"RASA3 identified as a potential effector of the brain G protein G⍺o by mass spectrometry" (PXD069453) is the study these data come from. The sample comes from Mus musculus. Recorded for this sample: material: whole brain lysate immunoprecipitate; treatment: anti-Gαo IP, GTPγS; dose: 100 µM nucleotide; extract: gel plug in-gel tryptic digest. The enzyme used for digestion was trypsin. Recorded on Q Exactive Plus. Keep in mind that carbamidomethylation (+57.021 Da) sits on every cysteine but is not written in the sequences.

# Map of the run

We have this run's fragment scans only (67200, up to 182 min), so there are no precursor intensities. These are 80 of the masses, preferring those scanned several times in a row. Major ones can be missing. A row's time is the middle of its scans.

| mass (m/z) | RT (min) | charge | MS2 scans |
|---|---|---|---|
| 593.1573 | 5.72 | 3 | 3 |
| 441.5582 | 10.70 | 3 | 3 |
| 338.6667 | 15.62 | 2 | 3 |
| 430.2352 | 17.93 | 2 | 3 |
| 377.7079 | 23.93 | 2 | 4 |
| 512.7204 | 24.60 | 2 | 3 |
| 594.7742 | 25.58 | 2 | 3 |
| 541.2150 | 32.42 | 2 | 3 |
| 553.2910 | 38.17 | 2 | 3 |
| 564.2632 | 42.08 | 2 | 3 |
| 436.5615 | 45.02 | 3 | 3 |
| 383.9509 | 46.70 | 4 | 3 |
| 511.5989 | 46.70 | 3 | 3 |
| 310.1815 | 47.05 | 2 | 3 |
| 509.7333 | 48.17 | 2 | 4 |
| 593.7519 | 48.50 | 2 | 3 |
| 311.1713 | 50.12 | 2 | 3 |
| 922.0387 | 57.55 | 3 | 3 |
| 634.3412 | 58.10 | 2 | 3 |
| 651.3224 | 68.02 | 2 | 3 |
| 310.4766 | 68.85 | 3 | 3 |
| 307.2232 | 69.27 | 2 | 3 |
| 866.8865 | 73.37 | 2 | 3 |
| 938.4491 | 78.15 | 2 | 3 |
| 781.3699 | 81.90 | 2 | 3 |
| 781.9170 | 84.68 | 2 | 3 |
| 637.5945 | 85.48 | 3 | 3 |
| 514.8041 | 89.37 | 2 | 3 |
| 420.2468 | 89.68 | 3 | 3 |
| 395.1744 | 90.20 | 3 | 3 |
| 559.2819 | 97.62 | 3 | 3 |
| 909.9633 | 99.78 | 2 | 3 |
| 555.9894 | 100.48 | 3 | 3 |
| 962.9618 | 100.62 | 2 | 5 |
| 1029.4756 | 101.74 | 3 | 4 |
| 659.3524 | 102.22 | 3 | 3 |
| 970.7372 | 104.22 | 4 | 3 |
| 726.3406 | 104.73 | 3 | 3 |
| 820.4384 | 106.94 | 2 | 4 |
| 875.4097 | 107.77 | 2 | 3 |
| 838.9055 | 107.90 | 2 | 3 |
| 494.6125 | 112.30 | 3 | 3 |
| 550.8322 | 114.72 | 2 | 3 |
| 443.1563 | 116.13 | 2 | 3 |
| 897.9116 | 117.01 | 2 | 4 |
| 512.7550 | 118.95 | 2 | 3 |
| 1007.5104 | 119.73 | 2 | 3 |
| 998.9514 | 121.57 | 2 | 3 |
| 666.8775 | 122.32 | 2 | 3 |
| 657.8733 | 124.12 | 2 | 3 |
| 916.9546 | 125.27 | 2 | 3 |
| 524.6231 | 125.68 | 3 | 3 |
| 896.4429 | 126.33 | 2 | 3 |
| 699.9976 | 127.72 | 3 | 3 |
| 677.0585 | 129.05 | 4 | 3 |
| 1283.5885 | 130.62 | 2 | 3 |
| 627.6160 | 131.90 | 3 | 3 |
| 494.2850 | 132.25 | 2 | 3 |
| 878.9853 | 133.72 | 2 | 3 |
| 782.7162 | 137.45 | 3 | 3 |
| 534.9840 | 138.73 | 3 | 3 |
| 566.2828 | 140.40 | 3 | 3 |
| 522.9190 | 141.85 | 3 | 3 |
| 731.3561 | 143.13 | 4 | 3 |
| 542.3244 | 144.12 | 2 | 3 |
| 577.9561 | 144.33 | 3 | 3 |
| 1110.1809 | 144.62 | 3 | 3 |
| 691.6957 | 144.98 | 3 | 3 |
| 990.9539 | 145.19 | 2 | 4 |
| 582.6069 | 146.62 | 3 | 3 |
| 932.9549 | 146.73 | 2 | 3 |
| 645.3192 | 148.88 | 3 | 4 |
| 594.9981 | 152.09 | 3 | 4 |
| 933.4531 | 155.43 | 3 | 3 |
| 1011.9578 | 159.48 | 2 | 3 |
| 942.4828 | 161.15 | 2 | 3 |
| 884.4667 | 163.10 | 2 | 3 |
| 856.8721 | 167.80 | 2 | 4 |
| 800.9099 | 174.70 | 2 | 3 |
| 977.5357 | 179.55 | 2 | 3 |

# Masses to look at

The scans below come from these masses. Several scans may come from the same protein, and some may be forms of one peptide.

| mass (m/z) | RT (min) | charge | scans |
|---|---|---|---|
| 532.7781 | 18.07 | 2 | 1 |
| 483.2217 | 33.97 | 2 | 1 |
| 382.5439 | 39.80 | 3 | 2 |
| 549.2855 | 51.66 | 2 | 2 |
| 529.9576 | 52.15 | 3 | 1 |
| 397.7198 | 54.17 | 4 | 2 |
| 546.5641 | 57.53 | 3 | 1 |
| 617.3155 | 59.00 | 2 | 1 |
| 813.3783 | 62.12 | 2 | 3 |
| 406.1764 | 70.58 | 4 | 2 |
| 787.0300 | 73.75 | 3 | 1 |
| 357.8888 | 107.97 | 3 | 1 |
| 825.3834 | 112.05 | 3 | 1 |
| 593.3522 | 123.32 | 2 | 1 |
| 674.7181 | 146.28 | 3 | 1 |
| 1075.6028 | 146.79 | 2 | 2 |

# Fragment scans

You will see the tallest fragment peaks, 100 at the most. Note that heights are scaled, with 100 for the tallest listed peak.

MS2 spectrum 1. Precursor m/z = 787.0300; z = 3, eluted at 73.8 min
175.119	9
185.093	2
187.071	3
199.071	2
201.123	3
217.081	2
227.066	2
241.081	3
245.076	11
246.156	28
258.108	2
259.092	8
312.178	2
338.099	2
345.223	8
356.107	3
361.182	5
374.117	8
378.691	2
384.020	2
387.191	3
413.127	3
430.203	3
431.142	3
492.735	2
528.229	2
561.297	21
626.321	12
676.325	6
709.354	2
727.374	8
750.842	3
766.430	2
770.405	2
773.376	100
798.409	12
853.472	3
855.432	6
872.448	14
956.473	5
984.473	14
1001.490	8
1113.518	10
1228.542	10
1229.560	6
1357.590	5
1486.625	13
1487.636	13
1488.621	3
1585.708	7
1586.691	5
First choice: not identified

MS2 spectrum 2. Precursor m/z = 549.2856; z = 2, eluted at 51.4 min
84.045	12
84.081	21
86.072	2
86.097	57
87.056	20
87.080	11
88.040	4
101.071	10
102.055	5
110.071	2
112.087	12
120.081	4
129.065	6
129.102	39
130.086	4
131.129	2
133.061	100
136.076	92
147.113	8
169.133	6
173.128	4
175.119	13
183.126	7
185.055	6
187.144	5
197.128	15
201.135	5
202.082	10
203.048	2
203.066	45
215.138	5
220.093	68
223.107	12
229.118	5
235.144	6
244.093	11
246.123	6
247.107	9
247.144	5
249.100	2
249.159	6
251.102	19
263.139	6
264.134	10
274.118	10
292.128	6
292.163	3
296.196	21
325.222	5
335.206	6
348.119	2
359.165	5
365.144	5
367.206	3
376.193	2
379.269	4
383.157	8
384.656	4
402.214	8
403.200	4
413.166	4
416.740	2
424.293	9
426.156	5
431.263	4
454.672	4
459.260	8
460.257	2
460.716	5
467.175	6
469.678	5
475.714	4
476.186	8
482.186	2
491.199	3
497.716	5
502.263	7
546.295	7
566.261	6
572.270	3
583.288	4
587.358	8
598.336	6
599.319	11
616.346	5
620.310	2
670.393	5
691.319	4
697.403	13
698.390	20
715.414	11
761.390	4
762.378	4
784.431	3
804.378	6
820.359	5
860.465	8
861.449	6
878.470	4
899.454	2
First choice: QYKPVVYSN
Confidence: 99%
Other possibilities: nothing close
Protein: Guanine nucleotide-binding protein G(o) subunit alpha (Gnao1, P18872)
Peak annotations: 84.045 is imm(Q-17), 84.081 is imm(K-17), 87.056 is imm(N), 101.071 is a1, 133.061 is y1, 136.076 is imm(Y), 169.133 is internal PV-28, 197.128 is internal PV, 202.082 is y2-18, 203.066 is y2-17, 220.093 is y2, 223.107 is internal YS-28, 235.144 is internal VY-28, 251.102 is internal YS, 263.139 is internal VY, 264.134 is a2, 274.118 is b2-18, 292.128 is b2, 292.163 is internal YK, 296.196 is internal PVV, 325.222 is internal KPV, 365.144 is y3-18, 383.157 is y3, 402.214 is b3-18, 403.200 is b3-17, 424.293 is internal KPVV, 459.260 is internal PVVY, 546.295 is internal PVVYS, 598.336 is b5-18, 599.319 is b5-17, 616.346 is b5, 697.403 is b6-18, 698.390 is b6-17, 715.414 is b6, 860.465 is b7-18, 861.449 is b7-17, 878.470 is b7

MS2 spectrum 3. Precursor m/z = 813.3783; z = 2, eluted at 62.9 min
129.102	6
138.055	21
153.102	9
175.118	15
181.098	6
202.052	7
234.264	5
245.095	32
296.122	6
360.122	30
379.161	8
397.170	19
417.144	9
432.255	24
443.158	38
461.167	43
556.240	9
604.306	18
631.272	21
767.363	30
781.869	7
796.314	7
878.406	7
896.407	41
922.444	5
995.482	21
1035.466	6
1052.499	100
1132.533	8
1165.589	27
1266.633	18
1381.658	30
First choice: [Delta:H(2)C(2)]-AM[Oxidation]DTLGVEYGDKER
Confidence: 90%
Other possibilities: nothing close
Protein: Guanine nucleotide-binding protein G(o) subunit alpha (Gnao1, P18872)
Peak annotations: 175.118 is y1, 181.098 is b2-64, 245.095 is b2, 296.122 is b3-64, 360.122 is b3, 397.170 is b4-64, 432.255 is y3, 443.158 is b4-18, 461.167 is b4, 556.240 is b5-18, 604.306 is y5, 631.272 is b6, 767.363 is y6, 878.406 is y7-18, 896.407 is y7, 995.482 is y8, 1035.466 is y9-17, 1052.499 is y9, 1165.589 is y10, 1266.633 is y11, 1381.658 is y12

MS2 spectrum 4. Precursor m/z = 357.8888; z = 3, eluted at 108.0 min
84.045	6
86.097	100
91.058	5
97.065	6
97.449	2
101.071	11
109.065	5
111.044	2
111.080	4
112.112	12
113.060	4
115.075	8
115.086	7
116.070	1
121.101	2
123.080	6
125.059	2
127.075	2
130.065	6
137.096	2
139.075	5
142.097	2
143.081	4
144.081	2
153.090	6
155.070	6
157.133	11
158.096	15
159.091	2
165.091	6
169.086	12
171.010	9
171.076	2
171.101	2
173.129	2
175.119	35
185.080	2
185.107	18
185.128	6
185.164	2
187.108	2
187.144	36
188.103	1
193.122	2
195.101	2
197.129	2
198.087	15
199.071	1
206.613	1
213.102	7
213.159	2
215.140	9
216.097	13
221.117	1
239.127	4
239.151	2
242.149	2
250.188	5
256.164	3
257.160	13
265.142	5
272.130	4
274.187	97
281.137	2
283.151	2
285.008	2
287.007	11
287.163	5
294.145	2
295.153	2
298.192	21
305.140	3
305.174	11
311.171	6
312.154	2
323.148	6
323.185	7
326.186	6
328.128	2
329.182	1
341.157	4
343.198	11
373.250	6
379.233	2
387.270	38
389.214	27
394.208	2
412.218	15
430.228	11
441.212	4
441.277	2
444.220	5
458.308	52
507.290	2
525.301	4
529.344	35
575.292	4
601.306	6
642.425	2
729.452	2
First choice: TIQSLAAIVR
Confidence: 99%
Other possibilities: nothing close
Protein: Guanine nucleotide-binding protein G(o) subunit alpha (Gnao1, P18872)
Peak annotations: 84.045 is imm(Q-17), 86.097 is imm(L/I), 101.071 is imm(Q), 115.086 is internal AA-28, 143.081 is internal AA, 157.133 is internal LA-28, 175.119 is y1, 185.128 is internal LA, 185.164 is internal IV-28, 187.144 is a2, 188.103 is internal QS-28, 197.129 is b2-18, 198.087 is internal QS-18, 213.159 is internal IV, 215.140 is b2, 216.097 is internal QS, 242.149 is internal IQ, 256.164 is internal LAA, 257.160 is y2-17, 274.187 is y2, 311.171 is internal IQS-18, 329.182 is internal IQS, 343.198 is b3, 387.270 is y3, 412.218 is b4-18, 430.228 is b4, 441.277 is y4-17, 458.308 is y4, 525.301 is b5-18, 529.344 is y5, 642.425 is y6

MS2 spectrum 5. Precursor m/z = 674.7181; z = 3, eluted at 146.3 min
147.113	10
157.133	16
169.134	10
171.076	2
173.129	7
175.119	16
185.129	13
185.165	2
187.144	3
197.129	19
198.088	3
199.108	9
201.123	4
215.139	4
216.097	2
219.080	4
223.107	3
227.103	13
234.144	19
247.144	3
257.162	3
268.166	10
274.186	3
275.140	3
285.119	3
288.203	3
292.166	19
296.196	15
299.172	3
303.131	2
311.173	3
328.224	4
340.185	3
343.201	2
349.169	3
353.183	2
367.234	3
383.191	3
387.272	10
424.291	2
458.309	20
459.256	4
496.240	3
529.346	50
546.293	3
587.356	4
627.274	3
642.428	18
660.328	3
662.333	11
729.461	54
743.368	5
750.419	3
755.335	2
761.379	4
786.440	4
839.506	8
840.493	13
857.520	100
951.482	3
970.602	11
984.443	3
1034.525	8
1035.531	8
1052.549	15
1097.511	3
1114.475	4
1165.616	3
Compared with scan 4, the neutral mass is about 950.49 Da heavier. The peaks in common include that scan's y1, y2, y3, y4, y5 and y6. Moved by the same mass: scan 4's b2 to 1165.616 (b10 here).
First choice: YKPVVYSNTIQSLAAIVR
Confidence: 99%
Other possibilities: nothing close
Protein: Guanine nucleotide-binding protein G(o) subunit alpha (Gnao1, P18872)
Peak annotations: 157.133 is internal LA-28, 169.134 is internal PV-28, 173.129 is internal SL-28, 175.119 is y1, 185.129 is internal LA, 187.144 is internal TI-28, 197.129 is internal PV, 198.088 is internal NT-18, 201.123 is internal SL, 215.139 is internal TI, 216.097 is internal NT, 257.162 is y2-17, 274.186 is y2, 275.140 is b2-17, 285.119 is internal SNT-18, 292.166 is b2, 296.196 is internal PVV, 303.131 is internal SNT, 387.272 is y3, 424.291 is internal KPVV, 458.309 is y4, 529.346 is y5, 546.293 is internal PVVYS, 587.356 is b5, 642.428 is y6, 729.461 is y7, 750.419 is b6, 839.506 is y8-18, 840.493 is y8-17, 857.520 is y8, 970.602 is y9, 1034.525 is b9-18, 1035.531 is b9-18 M+1, 1052.549 is b9, 1165.616 is b10

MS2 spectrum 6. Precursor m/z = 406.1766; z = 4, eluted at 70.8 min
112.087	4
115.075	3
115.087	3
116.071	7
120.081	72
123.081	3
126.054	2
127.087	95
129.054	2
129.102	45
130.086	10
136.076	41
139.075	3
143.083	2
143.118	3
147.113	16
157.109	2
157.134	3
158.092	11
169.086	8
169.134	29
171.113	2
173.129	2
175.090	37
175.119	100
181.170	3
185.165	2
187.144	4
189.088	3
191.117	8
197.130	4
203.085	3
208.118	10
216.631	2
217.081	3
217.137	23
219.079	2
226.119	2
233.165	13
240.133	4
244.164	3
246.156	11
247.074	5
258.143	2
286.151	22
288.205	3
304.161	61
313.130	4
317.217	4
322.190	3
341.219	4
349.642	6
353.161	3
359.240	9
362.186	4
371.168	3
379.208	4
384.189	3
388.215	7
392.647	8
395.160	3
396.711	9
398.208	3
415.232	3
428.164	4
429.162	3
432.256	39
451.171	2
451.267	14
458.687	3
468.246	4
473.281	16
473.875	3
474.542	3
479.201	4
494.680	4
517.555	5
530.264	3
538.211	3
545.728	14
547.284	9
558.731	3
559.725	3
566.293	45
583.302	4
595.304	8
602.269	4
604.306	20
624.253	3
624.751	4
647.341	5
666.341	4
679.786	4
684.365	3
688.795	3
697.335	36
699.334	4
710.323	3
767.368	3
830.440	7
Against scan 3, the neutral mass is about 4.06 Da lighter. Shared peaks include that scan's y1, y3, y5 and y6.
First choice: AMDTLGVEYGDKER and a calcium ion in place of two protons (+37.947 Da), position not fixed by the fragments
Confidence: 90%
Other possibilities: nothing close
Protein: Guanine nucleotide-binding protein G(o) subunit alpha (Gnao1, P18872)
Peak annotations: 112.087 is imm(R-17), 136.076 is imm(Y), 157.109 is y1-18, 158.092 is y1-17, 175.090 is a2, 175.119 is y1, 203.085 is b2, 208.118 is y3-17^2, 216.631 is y3^2, 286.151 is y2-18, 304.161 is y2, 384.189 is y6^2, 415.232 is y3-17, 432.256 is y3, 473.875 is y12^3, 517.555 is y13^3, 545.728 is y9^2, 547.284 is y4, 602.269 is y10^2, 604.306 is y5, 767.368 is y6

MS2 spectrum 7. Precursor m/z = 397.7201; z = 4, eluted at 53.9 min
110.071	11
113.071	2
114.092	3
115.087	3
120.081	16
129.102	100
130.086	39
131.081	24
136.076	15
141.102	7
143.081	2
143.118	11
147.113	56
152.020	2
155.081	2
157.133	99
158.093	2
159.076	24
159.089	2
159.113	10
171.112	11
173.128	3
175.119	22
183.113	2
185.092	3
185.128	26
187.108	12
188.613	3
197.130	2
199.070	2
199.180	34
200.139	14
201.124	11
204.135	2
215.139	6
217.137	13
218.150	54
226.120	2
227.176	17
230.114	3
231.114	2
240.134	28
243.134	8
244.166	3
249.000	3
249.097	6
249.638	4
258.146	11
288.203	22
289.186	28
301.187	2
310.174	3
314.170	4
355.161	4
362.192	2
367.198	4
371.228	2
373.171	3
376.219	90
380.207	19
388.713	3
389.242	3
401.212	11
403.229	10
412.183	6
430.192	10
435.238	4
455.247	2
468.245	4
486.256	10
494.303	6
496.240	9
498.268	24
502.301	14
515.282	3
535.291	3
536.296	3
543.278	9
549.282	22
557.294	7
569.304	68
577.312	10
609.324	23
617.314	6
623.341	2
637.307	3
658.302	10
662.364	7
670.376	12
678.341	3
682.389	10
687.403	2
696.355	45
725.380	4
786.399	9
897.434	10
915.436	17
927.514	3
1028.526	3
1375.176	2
First choice: AIEKN[Deamidated]LKEDGISAAK
Confidence: 98%
Other possibilities: nothing close
Protein: Guanine nucleotide-binding protein G(o) subunit alpha (Gnao1, P18872)
Peak annotations: 129.102 is y1-18, 130.086 is y1-17, 147.113 is y1, 157.133 is a2, 185.128 is b2, 188.613 is y4^2, 200.139 is y2-18, 201.124 is y2-17, 218.150 is y2, 230.114 is internal SAA, 240.134 is internal GIS-18, 258.146 is internal GIS, 289.186 is y3, 314.170 is b3, 355.161 is internal EKN[Deamidated]-18, 371.228 is internal IEK, 373.171 is internal EKN[Deamidated], 376.219 is y4, 430.192 is internal KEDG, 486.256 is internal IEKN[Deamidated], 557.294 is b5, 670.376 is b6, 927.514 is b8

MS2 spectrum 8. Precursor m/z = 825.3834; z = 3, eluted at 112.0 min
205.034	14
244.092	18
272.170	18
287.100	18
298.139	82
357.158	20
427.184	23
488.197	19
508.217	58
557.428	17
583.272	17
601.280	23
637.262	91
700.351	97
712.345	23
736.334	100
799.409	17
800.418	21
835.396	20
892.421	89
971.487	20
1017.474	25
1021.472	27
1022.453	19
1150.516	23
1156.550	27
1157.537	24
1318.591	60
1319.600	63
First choice: CPVMLVVGDNAPAEEGVVECNSK
Confidence: 99%
Other possibilities: nothing close
Protein: Protein NDRG4 (Ndrg4, Q8BTG7)
Peak annotations: 287.100 is internal GDN, 298.139 is internal PAE, 357.158 is b3, 427.184 is internal PAEE, 488.197 is b4, 508.217 is y4, 583.272 is b5-18, 601.280 is b5, 637.262 is y5, 700.351 is b6, 736.334 is y6, 799.409 is b7, 835.396 is y7, 892.421 is y8, 971.487 is b9, 1021.472 is y9, 1150.516 is y10, 1156.550 is b11, 1157.537 is y22^2, 1318.591 is y12, 1319.600 is y12 M+1

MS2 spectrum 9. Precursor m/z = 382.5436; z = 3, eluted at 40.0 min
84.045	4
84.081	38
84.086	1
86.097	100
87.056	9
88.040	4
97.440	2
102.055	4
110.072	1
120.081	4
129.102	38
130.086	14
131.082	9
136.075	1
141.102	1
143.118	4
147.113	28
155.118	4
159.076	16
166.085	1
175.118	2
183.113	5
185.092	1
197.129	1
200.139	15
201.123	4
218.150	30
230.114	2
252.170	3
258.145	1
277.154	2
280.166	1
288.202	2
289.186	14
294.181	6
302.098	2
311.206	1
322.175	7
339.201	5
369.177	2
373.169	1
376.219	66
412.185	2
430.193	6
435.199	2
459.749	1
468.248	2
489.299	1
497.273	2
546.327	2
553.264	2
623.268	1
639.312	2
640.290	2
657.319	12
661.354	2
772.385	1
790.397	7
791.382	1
Relative to scan 7, this peptide measures about 442.24 Da lighter. Recurring here: scan 7's y1, y2, y3 and y4.
First choice: NLKEDGISAAK
Confidence: 99%
Other possibilities: nothing close
Protein: Guanine nucleotide-binding protein G(o) subunit alpha (Gnao1, P18872)
Peak annotations: 84.045 is imm(E-18), 84.081 is imm(K-17), 86.097 is imm(L/I), 87.056 is a1, 88.040 is imm(D), 102.055 is imm(E), 129.102 is y1-18, 130.086 is y1-17, 131.082 is internal SA-28, 147.113 is y1, 159.076 is internal SA, 200.139 is a2, 201.123 is y2-17, 218.150 is y2, 230.114 is internal SAA, 258.145 is internal KE, 289.186 is y3, 302.098 is internal EDG, 322.175 is y7-18^2, 339.201 is b3-17, 373.169 is internal KED, 376.219 is y4, 430.193 is internal KEDG, 459.749 is y9^2, 468.248 is b4-17, 489.299 is y5, 546.327 is y6, 639.312 is b6-18, 640.290 is b6-17, 657.319 is b6, 661.354 is y7, 772.385 is y8-18, 790.397 is y8

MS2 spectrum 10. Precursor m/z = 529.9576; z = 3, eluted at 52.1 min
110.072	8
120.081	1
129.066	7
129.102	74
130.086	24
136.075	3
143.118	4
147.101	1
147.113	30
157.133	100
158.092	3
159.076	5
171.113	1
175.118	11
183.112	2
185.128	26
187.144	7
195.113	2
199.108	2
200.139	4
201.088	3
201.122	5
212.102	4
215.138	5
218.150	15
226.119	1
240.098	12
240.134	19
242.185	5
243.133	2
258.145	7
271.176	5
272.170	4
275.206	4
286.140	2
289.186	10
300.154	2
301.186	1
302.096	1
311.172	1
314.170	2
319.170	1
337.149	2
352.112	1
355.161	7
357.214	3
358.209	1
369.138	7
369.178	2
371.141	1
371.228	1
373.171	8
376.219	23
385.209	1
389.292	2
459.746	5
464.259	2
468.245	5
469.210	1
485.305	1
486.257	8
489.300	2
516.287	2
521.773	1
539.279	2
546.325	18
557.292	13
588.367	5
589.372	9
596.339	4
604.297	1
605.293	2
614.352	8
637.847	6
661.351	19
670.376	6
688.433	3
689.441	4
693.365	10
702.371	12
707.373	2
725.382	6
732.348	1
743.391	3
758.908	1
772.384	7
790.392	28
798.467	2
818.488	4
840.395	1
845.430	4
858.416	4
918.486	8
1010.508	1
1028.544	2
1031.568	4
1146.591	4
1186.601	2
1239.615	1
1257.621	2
Same neutral mass as scan 7, in a different charge state, but 2 min earlier. Recurring here: that scan's b2, b3, b5, b6, y1, y2, y3 and y4.
First choice: AIEKN[Deamidated]LKEDGISAAK
Confidence: 99%
Other possibilities: nothing close
Protein: Guanine nucleotide-binding protein G(o) subunit alpha (Gnao1, P18872)
Peak annotations: 129.102 is y1-18, 130.086 is y1-17, 143.118 is internal GI-28, 147.113 is y1, 157.133 is a2, 159.076 is internal SA, 171.113 is internal GI, 185.128 is b2, 200.139 is y2-18, 201.122 is y2-17, 215.138 is internal IE-28, 218.150 is y2, 240.134 is internal EK-18, 242.185 is internal LK, 243.133 is internal IE, 258.145 is internal EK, 271.176 is y3-18, 286.140 is internal DGI, 289.186 is y3, 302.096 is internal EDG, 314.170 is b3, 355.161 is internal EKN[Deamidated]-18, 357.214 is internal KN[Deamidated]L, 358.209 is y4-18, 371.228 is internal IEK, 373.171 is internal EKN[Deamidated], 376.219 is y4, 459.746 is y9^2, 464.259 is b8^2, 485.305 is internal KN[Deamidated]LK, 486.257 is internal IEKN[Deamidated], 489.300 is y5, 516.287 is y10^2, 521.773 is b9^2, 539.279 is b5-18, 546.325 is y6, 557.292 is b5, 637.847 is y12^2, 661.351 is y7, 670.376 is b6, 693.365 is y13-18^2, 702.371 is y13^2, 758.908 is y14^2, 772.384 is y8-18, 790.392 is y8, 798.467 is b7, 918.486 is y9, 1031.568 is y10, 1146.591 is y11

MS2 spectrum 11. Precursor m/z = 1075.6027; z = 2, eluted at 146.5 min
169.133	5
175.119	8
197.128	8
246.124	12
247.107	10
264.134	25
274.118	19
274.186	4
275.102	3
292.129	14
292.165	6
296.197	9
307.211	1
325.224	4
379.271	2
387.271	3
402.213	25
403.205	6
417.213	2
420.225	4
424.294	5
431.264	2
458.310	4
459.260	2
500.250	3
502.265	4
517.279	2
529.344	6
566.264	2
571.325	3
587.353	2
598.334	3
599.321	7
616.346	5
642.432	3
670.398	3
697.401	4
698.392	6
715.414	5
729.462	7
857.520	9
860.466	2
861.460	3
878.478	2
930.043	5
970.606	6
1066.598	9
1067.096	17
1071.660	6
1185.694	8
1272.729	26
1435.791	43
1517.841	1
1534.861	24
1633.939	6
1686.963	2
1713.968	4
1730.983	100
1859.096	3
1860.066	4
Against scan 5, the neutral mass is about 128.06 Da heavier. Shared peaks include scan 5's y2, y3, y4, y5, y6, y7, y8 and y9. Shifted by that mass: that scan's b2 to 420.225 (b3 here), b5 to 715.414 (b6 here), b6 to 878.478 (b7 here).
First choice: QYKPVVYSNTIQSLAAIVR
Confidence: 99%
Other possibilities: nothing close
Protein: Guanine nucleotide-binding protein G(o) subunit alpha (Gnao1, P18872)
Peak annotations: 169.133 is internal PV-28, 175.119 is y1, 197.128 is internal PV, 264.134 is a2, 274.118 is b2-18, 274.186 is y2, 275.102 is b2-17, 292.129 is b2, 292.165 is internal YK, 296.197 is internal PVV, 325.224 is internal KPV, 387.271 is y3, 402.213 is b3-18, 420.225 is b3, 424.294 is internal KPVV, 458.310 is y4, 459.260 is internal PVVY, 500.250 is b4-17, 517.279 is b4, 529.344 is y5, 598.334 is b5-18, 599.321 is b5-17, 616.346 is b5, 642.432 is y6, 697.401 is b6-18, 698.392 is b6-17, 715.414 is b6, 729.462 is y7, 857.520 is y8, 860.466 is b7-18, 861.460 is b7-17, 878.478 is b7, 930.043 is y17^2, 970.606 is y9, 1066.598 is precursor-18^2, 1067.096 is precursor-17^2, 1071.660 is y10, 1185.694 is y11, 1272.729 is y12, 1435.791 is y13, 1517.841 is y14-17, 1534.861 is y14, 1633.939 is y15, 1713.968 is y16-17, 1730.983 is y16

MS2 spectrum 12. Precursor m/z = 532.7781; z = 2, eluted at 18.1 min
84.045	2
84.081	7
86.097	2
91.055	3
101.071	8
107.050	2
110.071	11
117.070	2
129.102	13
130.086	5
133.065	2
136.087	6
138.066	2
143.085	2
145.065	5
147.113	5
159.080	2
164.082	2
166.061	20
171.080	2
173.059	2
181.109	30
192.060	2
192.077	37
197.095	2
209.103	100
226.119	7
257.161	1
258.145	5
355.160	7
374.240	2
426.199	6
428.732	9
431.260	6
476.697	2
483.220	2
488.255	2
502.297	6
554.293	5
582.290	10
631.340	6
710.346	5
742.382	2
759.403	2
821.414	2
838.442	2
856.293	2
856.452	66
First choice: AHPQEAGVQK
Confidence: 99%
Other possibilities: nothing close
Protein: Armadillo repeat-containing protein 6 (Armc6, Q8BNU0)
Peak annotations: 84.045 is imm(E-18), 84.081 is imm(K-17), 101.071 is imm(Q), 110.071 is imm(H), 129.102 is y1-18, 130.086 is y1-17, 147.113 is y1, 181.109 is a2, 209.103 is b2, 226.119 is internal PQ, 257.161 is y2-18, 258.145 is y2-17, 355.160 is internal PQE, 374.240 is y3, 426.199 is internal PQEA, 428.732 is y8^2, 431.260 is y4, 483.220 is internal PQEAG, 488.255 is y9-18^2, 502.297 is y5, 582.290 is internal PQEAGV, 631.340 is y6, 759.403 is y7, 838.442 is y8-18, 856.452 is y8

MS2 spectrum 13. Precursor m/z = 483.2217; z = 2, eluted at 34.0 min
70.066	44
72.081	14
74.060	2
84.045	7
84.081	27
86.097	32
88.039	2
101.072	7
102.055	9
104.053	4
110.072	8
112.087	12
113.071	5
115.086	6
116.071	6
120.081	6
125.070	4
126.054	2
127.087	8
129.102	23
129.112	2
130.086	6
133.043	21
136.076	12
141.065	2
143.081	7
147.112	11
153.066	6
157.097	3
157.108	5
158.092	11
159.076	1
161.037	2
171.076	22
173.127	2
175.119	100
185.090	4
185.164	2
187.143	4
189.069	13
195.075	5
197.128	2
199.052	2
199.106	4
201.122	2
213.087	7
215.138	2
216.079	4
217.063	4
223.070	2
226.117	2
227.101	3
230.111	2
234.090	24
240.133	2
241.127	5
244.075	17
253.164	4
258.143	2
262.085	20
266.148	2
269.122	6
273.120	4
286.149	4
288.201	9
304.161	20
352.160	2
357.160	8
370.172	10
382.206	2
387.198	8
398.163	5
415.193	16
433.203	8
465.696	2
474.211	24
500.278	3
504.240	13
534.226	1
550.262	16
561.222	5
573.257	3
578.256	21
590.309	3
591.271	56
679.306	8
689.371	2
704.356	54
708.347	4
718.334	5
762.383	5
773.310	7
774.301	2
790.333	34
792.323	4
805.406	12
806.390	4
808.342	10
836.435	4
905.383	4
First choice: CTLSAEER
Confidence: 99%
Other possibilities: nothing close
Protein: Guanine nucleotide-binding protein G(o) subunit alpha (Gnao1, P18872)
Peak annotations: 74.060 is imm(T), 84.045 is imm(E-18), 86.097 is imm(L/I), 102.055 is imm(E), 112.087 is imm(R-17), 129.112 is imm(R), 133.043 is a1, 141.065 is internal SA-18, 157.108 is y1-18, 158.092 is y1-17, 159.076 is internal SA, 173.127 is internal LS-28, 175.119 is y1, 187.143 is internal TL-28, 197.128 is internal TL-18, 201.122 is internal LS, 215.138 is internal TL, 234.090 is a2, 244.075 is b2-18, 262.085 is b2, 286.149 is y2-18, 304.161 is y2, 357.160 is b3-18, 415.193 is y3-18, 433.203 is y3, 474.211 is precursor-18^2, 504.240 is y4, 573.257 is y5-18, 591.271 is y5, 704.356 is y6, 773.310 is b7-18, 805.406 is y7

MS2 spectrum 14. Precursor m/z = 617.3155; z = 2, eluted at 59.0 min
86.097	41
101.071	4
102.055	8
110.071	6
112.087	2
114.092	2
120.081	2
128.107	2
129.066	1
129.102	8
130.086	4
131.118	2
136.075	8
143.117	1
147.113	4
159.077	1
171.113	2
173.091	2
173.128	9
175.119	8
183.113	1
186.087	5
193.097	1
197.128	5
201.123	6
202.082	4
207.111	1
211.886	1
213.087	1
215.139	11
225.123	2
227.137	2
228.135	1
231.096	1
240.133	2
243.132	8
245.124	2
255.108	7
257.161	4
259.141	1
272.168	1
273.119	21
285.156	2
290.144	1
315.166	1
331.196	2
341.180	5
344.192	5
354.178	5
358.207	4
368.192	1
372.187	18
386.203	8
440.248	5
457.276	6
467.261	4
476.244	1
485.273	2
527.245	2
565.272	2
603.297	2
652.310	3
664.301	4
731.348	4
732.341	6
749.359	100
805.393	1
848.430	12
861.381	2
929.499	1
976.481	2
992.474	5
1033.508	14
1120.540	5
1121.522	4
First choice: LSGGAVPSASMTR
Confidence: 99%
Other possibilities: nothing close
Protein: Protein NDRG4 (Ndrg4, Q8BTG7)
Peak annotations: 86.097 is imm(L/I), 101.071 is internal GA-28, 112.087 is imm(R-17), 129.066 is internal GA, 143.117 is internal AV-28, 159.077 is internal SA, 171.113 is internal AV, 173.128 is a2, 175.119 is y1, 183.113 is b2-18, 186.087 is internal GGA, 197.128 is internal VP, 201.123 is b2, 202.082 is internal SGG, 228.135 is internal GAV, 240.133 is b3-18, 259.141 is y2-17, 273.119 is internal SGGA, 285.156 is internal GGAV, 315.166 is b4, 358.207 is a5, 368.192 is b5-18, 386.203 is b5, 457.276 is a6, 467.261 is b6-18, 485.273 is b6, 565.272 is y5, 652.310 is y6, 731.348 is y7-18, 732.341 is y7-17, 749.359 is y7, 848.430 is y8, 976.481 is y10, 1033.508 is y11, 1120.540 is y12

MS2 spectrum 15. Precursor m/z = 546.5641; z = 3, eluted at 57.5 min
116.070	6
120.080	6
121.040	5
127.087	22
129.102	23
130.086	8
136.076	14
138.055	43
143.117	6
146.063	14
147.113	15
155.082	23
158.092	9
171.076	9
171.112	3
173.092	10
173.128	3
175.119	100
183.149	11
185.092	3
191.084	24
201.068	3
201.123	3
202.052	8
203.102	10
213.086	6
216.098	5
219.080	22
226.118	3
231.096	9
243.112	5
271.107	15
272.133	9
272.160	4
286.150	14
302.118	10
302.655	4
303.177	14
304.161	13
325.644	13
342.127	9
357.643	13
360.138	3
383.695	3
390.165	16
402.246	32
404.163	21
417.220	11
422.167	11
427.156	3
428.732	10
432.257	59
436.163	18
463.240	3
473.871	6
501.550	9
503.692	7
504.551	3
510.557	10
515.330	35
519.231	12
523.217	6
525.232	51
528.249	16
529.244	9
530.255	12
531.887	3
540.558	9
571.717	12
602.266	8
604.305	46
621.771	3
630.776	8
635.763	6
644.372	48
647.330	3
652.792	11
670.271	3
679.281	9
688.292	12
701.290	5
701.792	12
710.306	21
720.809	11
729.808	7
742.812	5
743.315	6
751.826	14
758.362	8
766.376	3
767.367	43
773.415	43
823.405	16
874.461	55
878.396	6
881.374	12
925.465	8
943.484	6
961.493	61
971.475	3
Against scan 6, this peptide measures about 15.99 Da heavier. Shared peaks include that scan's y1, y2, y3, y5, y6, y10^2 and y12^3. Shifted by that mass: that scan's b2 to 219.080.
First choice: AM[Oxidation]DTLGVEYGDKER and a calcium ion in place of two protons (+37.947 Da), position not fixed by the fragments
Confidence: 90%
Other possibilities: nothing close
Protein: Guanine nucleotide-binding protein G(o) subunit alpha (Gnao1, P18872)
Peak annotations: 136.076 is imm(Y), 155.082 is b2-64, 158.092 is y1-17, 175.119 is y1, 191.084 is a2, 201.068 is b2-18, 219.080 is b2, 272.160 is internal TLG, 286.150 is y2-18, 302.655 is y5^2, 304.161 is y2, 432.257 is y3, 473.871 is y12^3, 525.232 is precursor-64^3, 530.255 is y4-17, 540.558 is precursor-18^3, 602.266 is y10^2, 604.305 is y5, 652.792 is y11^2, 701.792 is y12-17^2, 710.306 is y12^2, 767.367 is y6

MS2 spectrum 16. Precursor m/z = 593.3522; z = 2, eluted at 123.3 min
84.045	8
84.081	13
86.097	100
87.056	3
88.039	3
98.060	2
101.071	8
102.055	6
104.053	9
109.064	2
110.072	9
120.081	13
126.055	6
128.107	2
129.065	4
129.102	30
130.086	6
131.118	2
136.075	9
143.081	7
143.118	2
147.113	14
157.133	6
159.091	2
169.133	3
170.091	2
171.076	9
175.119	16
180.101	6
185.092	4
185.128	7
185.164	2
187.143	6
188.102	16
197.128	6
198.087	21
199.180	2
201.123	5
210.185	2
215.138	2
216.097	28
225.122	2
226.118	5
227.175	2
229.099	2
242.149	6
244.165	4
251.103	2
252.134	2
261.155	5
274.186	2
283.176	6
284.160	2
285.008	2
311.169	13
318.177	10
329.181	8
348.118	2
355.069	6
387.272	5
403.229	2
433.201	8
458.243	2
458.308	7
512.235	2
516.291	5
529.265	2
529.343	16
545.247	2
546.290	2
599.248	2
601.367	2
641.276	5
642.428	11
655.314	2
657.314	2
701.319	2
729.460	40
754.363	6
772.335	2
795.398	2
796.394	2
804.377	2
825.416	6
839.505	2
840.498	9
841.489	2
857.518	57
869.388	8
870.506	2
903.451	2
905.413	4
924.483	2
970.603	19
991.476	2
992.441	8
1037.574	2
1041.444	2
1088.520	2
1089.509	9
Compared with scan 4, the neutral mass is about 114.05 Da heavier. Recurring here: that scan's y1, y2, y3, y4, y5 and y6. Shifted by that mass: scan 4's b2 to 329.181 (b3 here).
First choice: NTIQSLAAIVR
Confidence: 99%
Other possibilities: nothing close
Protein: Guanine nucleotide-binding protein G(o) subunit alpha (Gnao1, P18872)
Peak annotations: 84.045 is imm(Q-17), 86.097 is imm(L/I), 87.056 is a1, 101.071 is imm(Q), 143.081 is internal AA, 157.133 is internal LA-28, 175.119 is y1, 185.128 is internal LA, 187.143 is internal TI-28, 188.102 is a2, 197.128 is internal TI-18, 198.087 is b2-18, 201.123 is internal SL, 215.138 is internal TI, 216.097 is b2, 242.149 is internal IQ, 274.186 is y2, 311.169 is b3-18, 329.181 is b3, 387.272 is y3, 458.308 is y4, 529.343 is y5, 642.428 is y6, 729.460 is y7, 839.505 is y8-18, 840.498 is y8-17, 857.518 is y8, 970.603 is y9

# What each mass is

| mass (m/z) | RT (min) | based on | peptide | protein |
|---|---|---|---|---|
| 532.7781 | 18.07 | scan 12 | AHPQEAGVQK | Armc6 |
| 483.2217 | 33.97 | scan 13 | CTLSAEER | Gnao1 |
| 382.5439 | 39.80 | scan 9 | NLKEDGISAAK | Gnao1 |
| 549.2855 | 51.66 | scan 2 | QYKPVVYSN | Gnao1 |
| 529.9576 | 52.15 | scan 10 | AIEKN[Deamidated]LKEDGISAAK | Gnao1 |
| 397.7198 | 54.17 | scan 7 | AIEKN[Deamidated]LKEDGISAAK | Gnao1 |
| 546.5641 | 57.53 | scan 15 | AM[Oxidation]DTLGVEYGDKER, carrying a calcium ion in place of two protons (+37.947 Da) at an undetermined site | Gnao1 |
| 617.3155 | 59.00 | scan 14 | LSGGAVPSASMTR | Ndrg4 |
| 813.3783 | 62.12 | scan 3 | [Delta:H(2)C(2)]-AM[Oxidation]DTLGVEYGDKER | Gnao1 |
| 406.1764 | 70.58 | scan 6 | AMDTLGVEYGDKER plus a calcium ion in place of two protons (+37.947 Da), site not determined | Gnao1 |
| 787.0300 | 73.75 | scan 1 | unlabelled | - |
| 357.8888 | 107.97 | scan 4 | TIQSLAAIVR | Gnao1 |
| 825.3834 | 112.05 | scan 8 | CPVMLVVGDNAPAEEGVVECNSK | Ndrg4 |
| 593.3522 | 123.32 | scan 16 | NTIQSLAAIVR | Gnao1 |
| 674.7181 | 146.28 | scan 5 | YKPVVYSNTIQSLAAIVR | Gnao1 |
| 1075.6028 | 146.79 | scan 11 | QYKPVVYSNTIQSLAAIVR | Gnao1 |

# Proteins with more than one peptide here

- Scans 2, 3, 4, 5, 6, 7, 9, 10, 11, 13, 15 and 16: 9 peptides of Guanine nucleotide-binding protein G(o) subunit alpha (Gnao1, P18872). These scans cover residues 3-10, 18-32 and 68-100 of its 354 residues.
- Scans 8 and 14: 2 peptides of Protein NDRG4 (Ndrg4, Q8BTG7). These scans cover residues 227-249 and 297-309 of its 352 residues.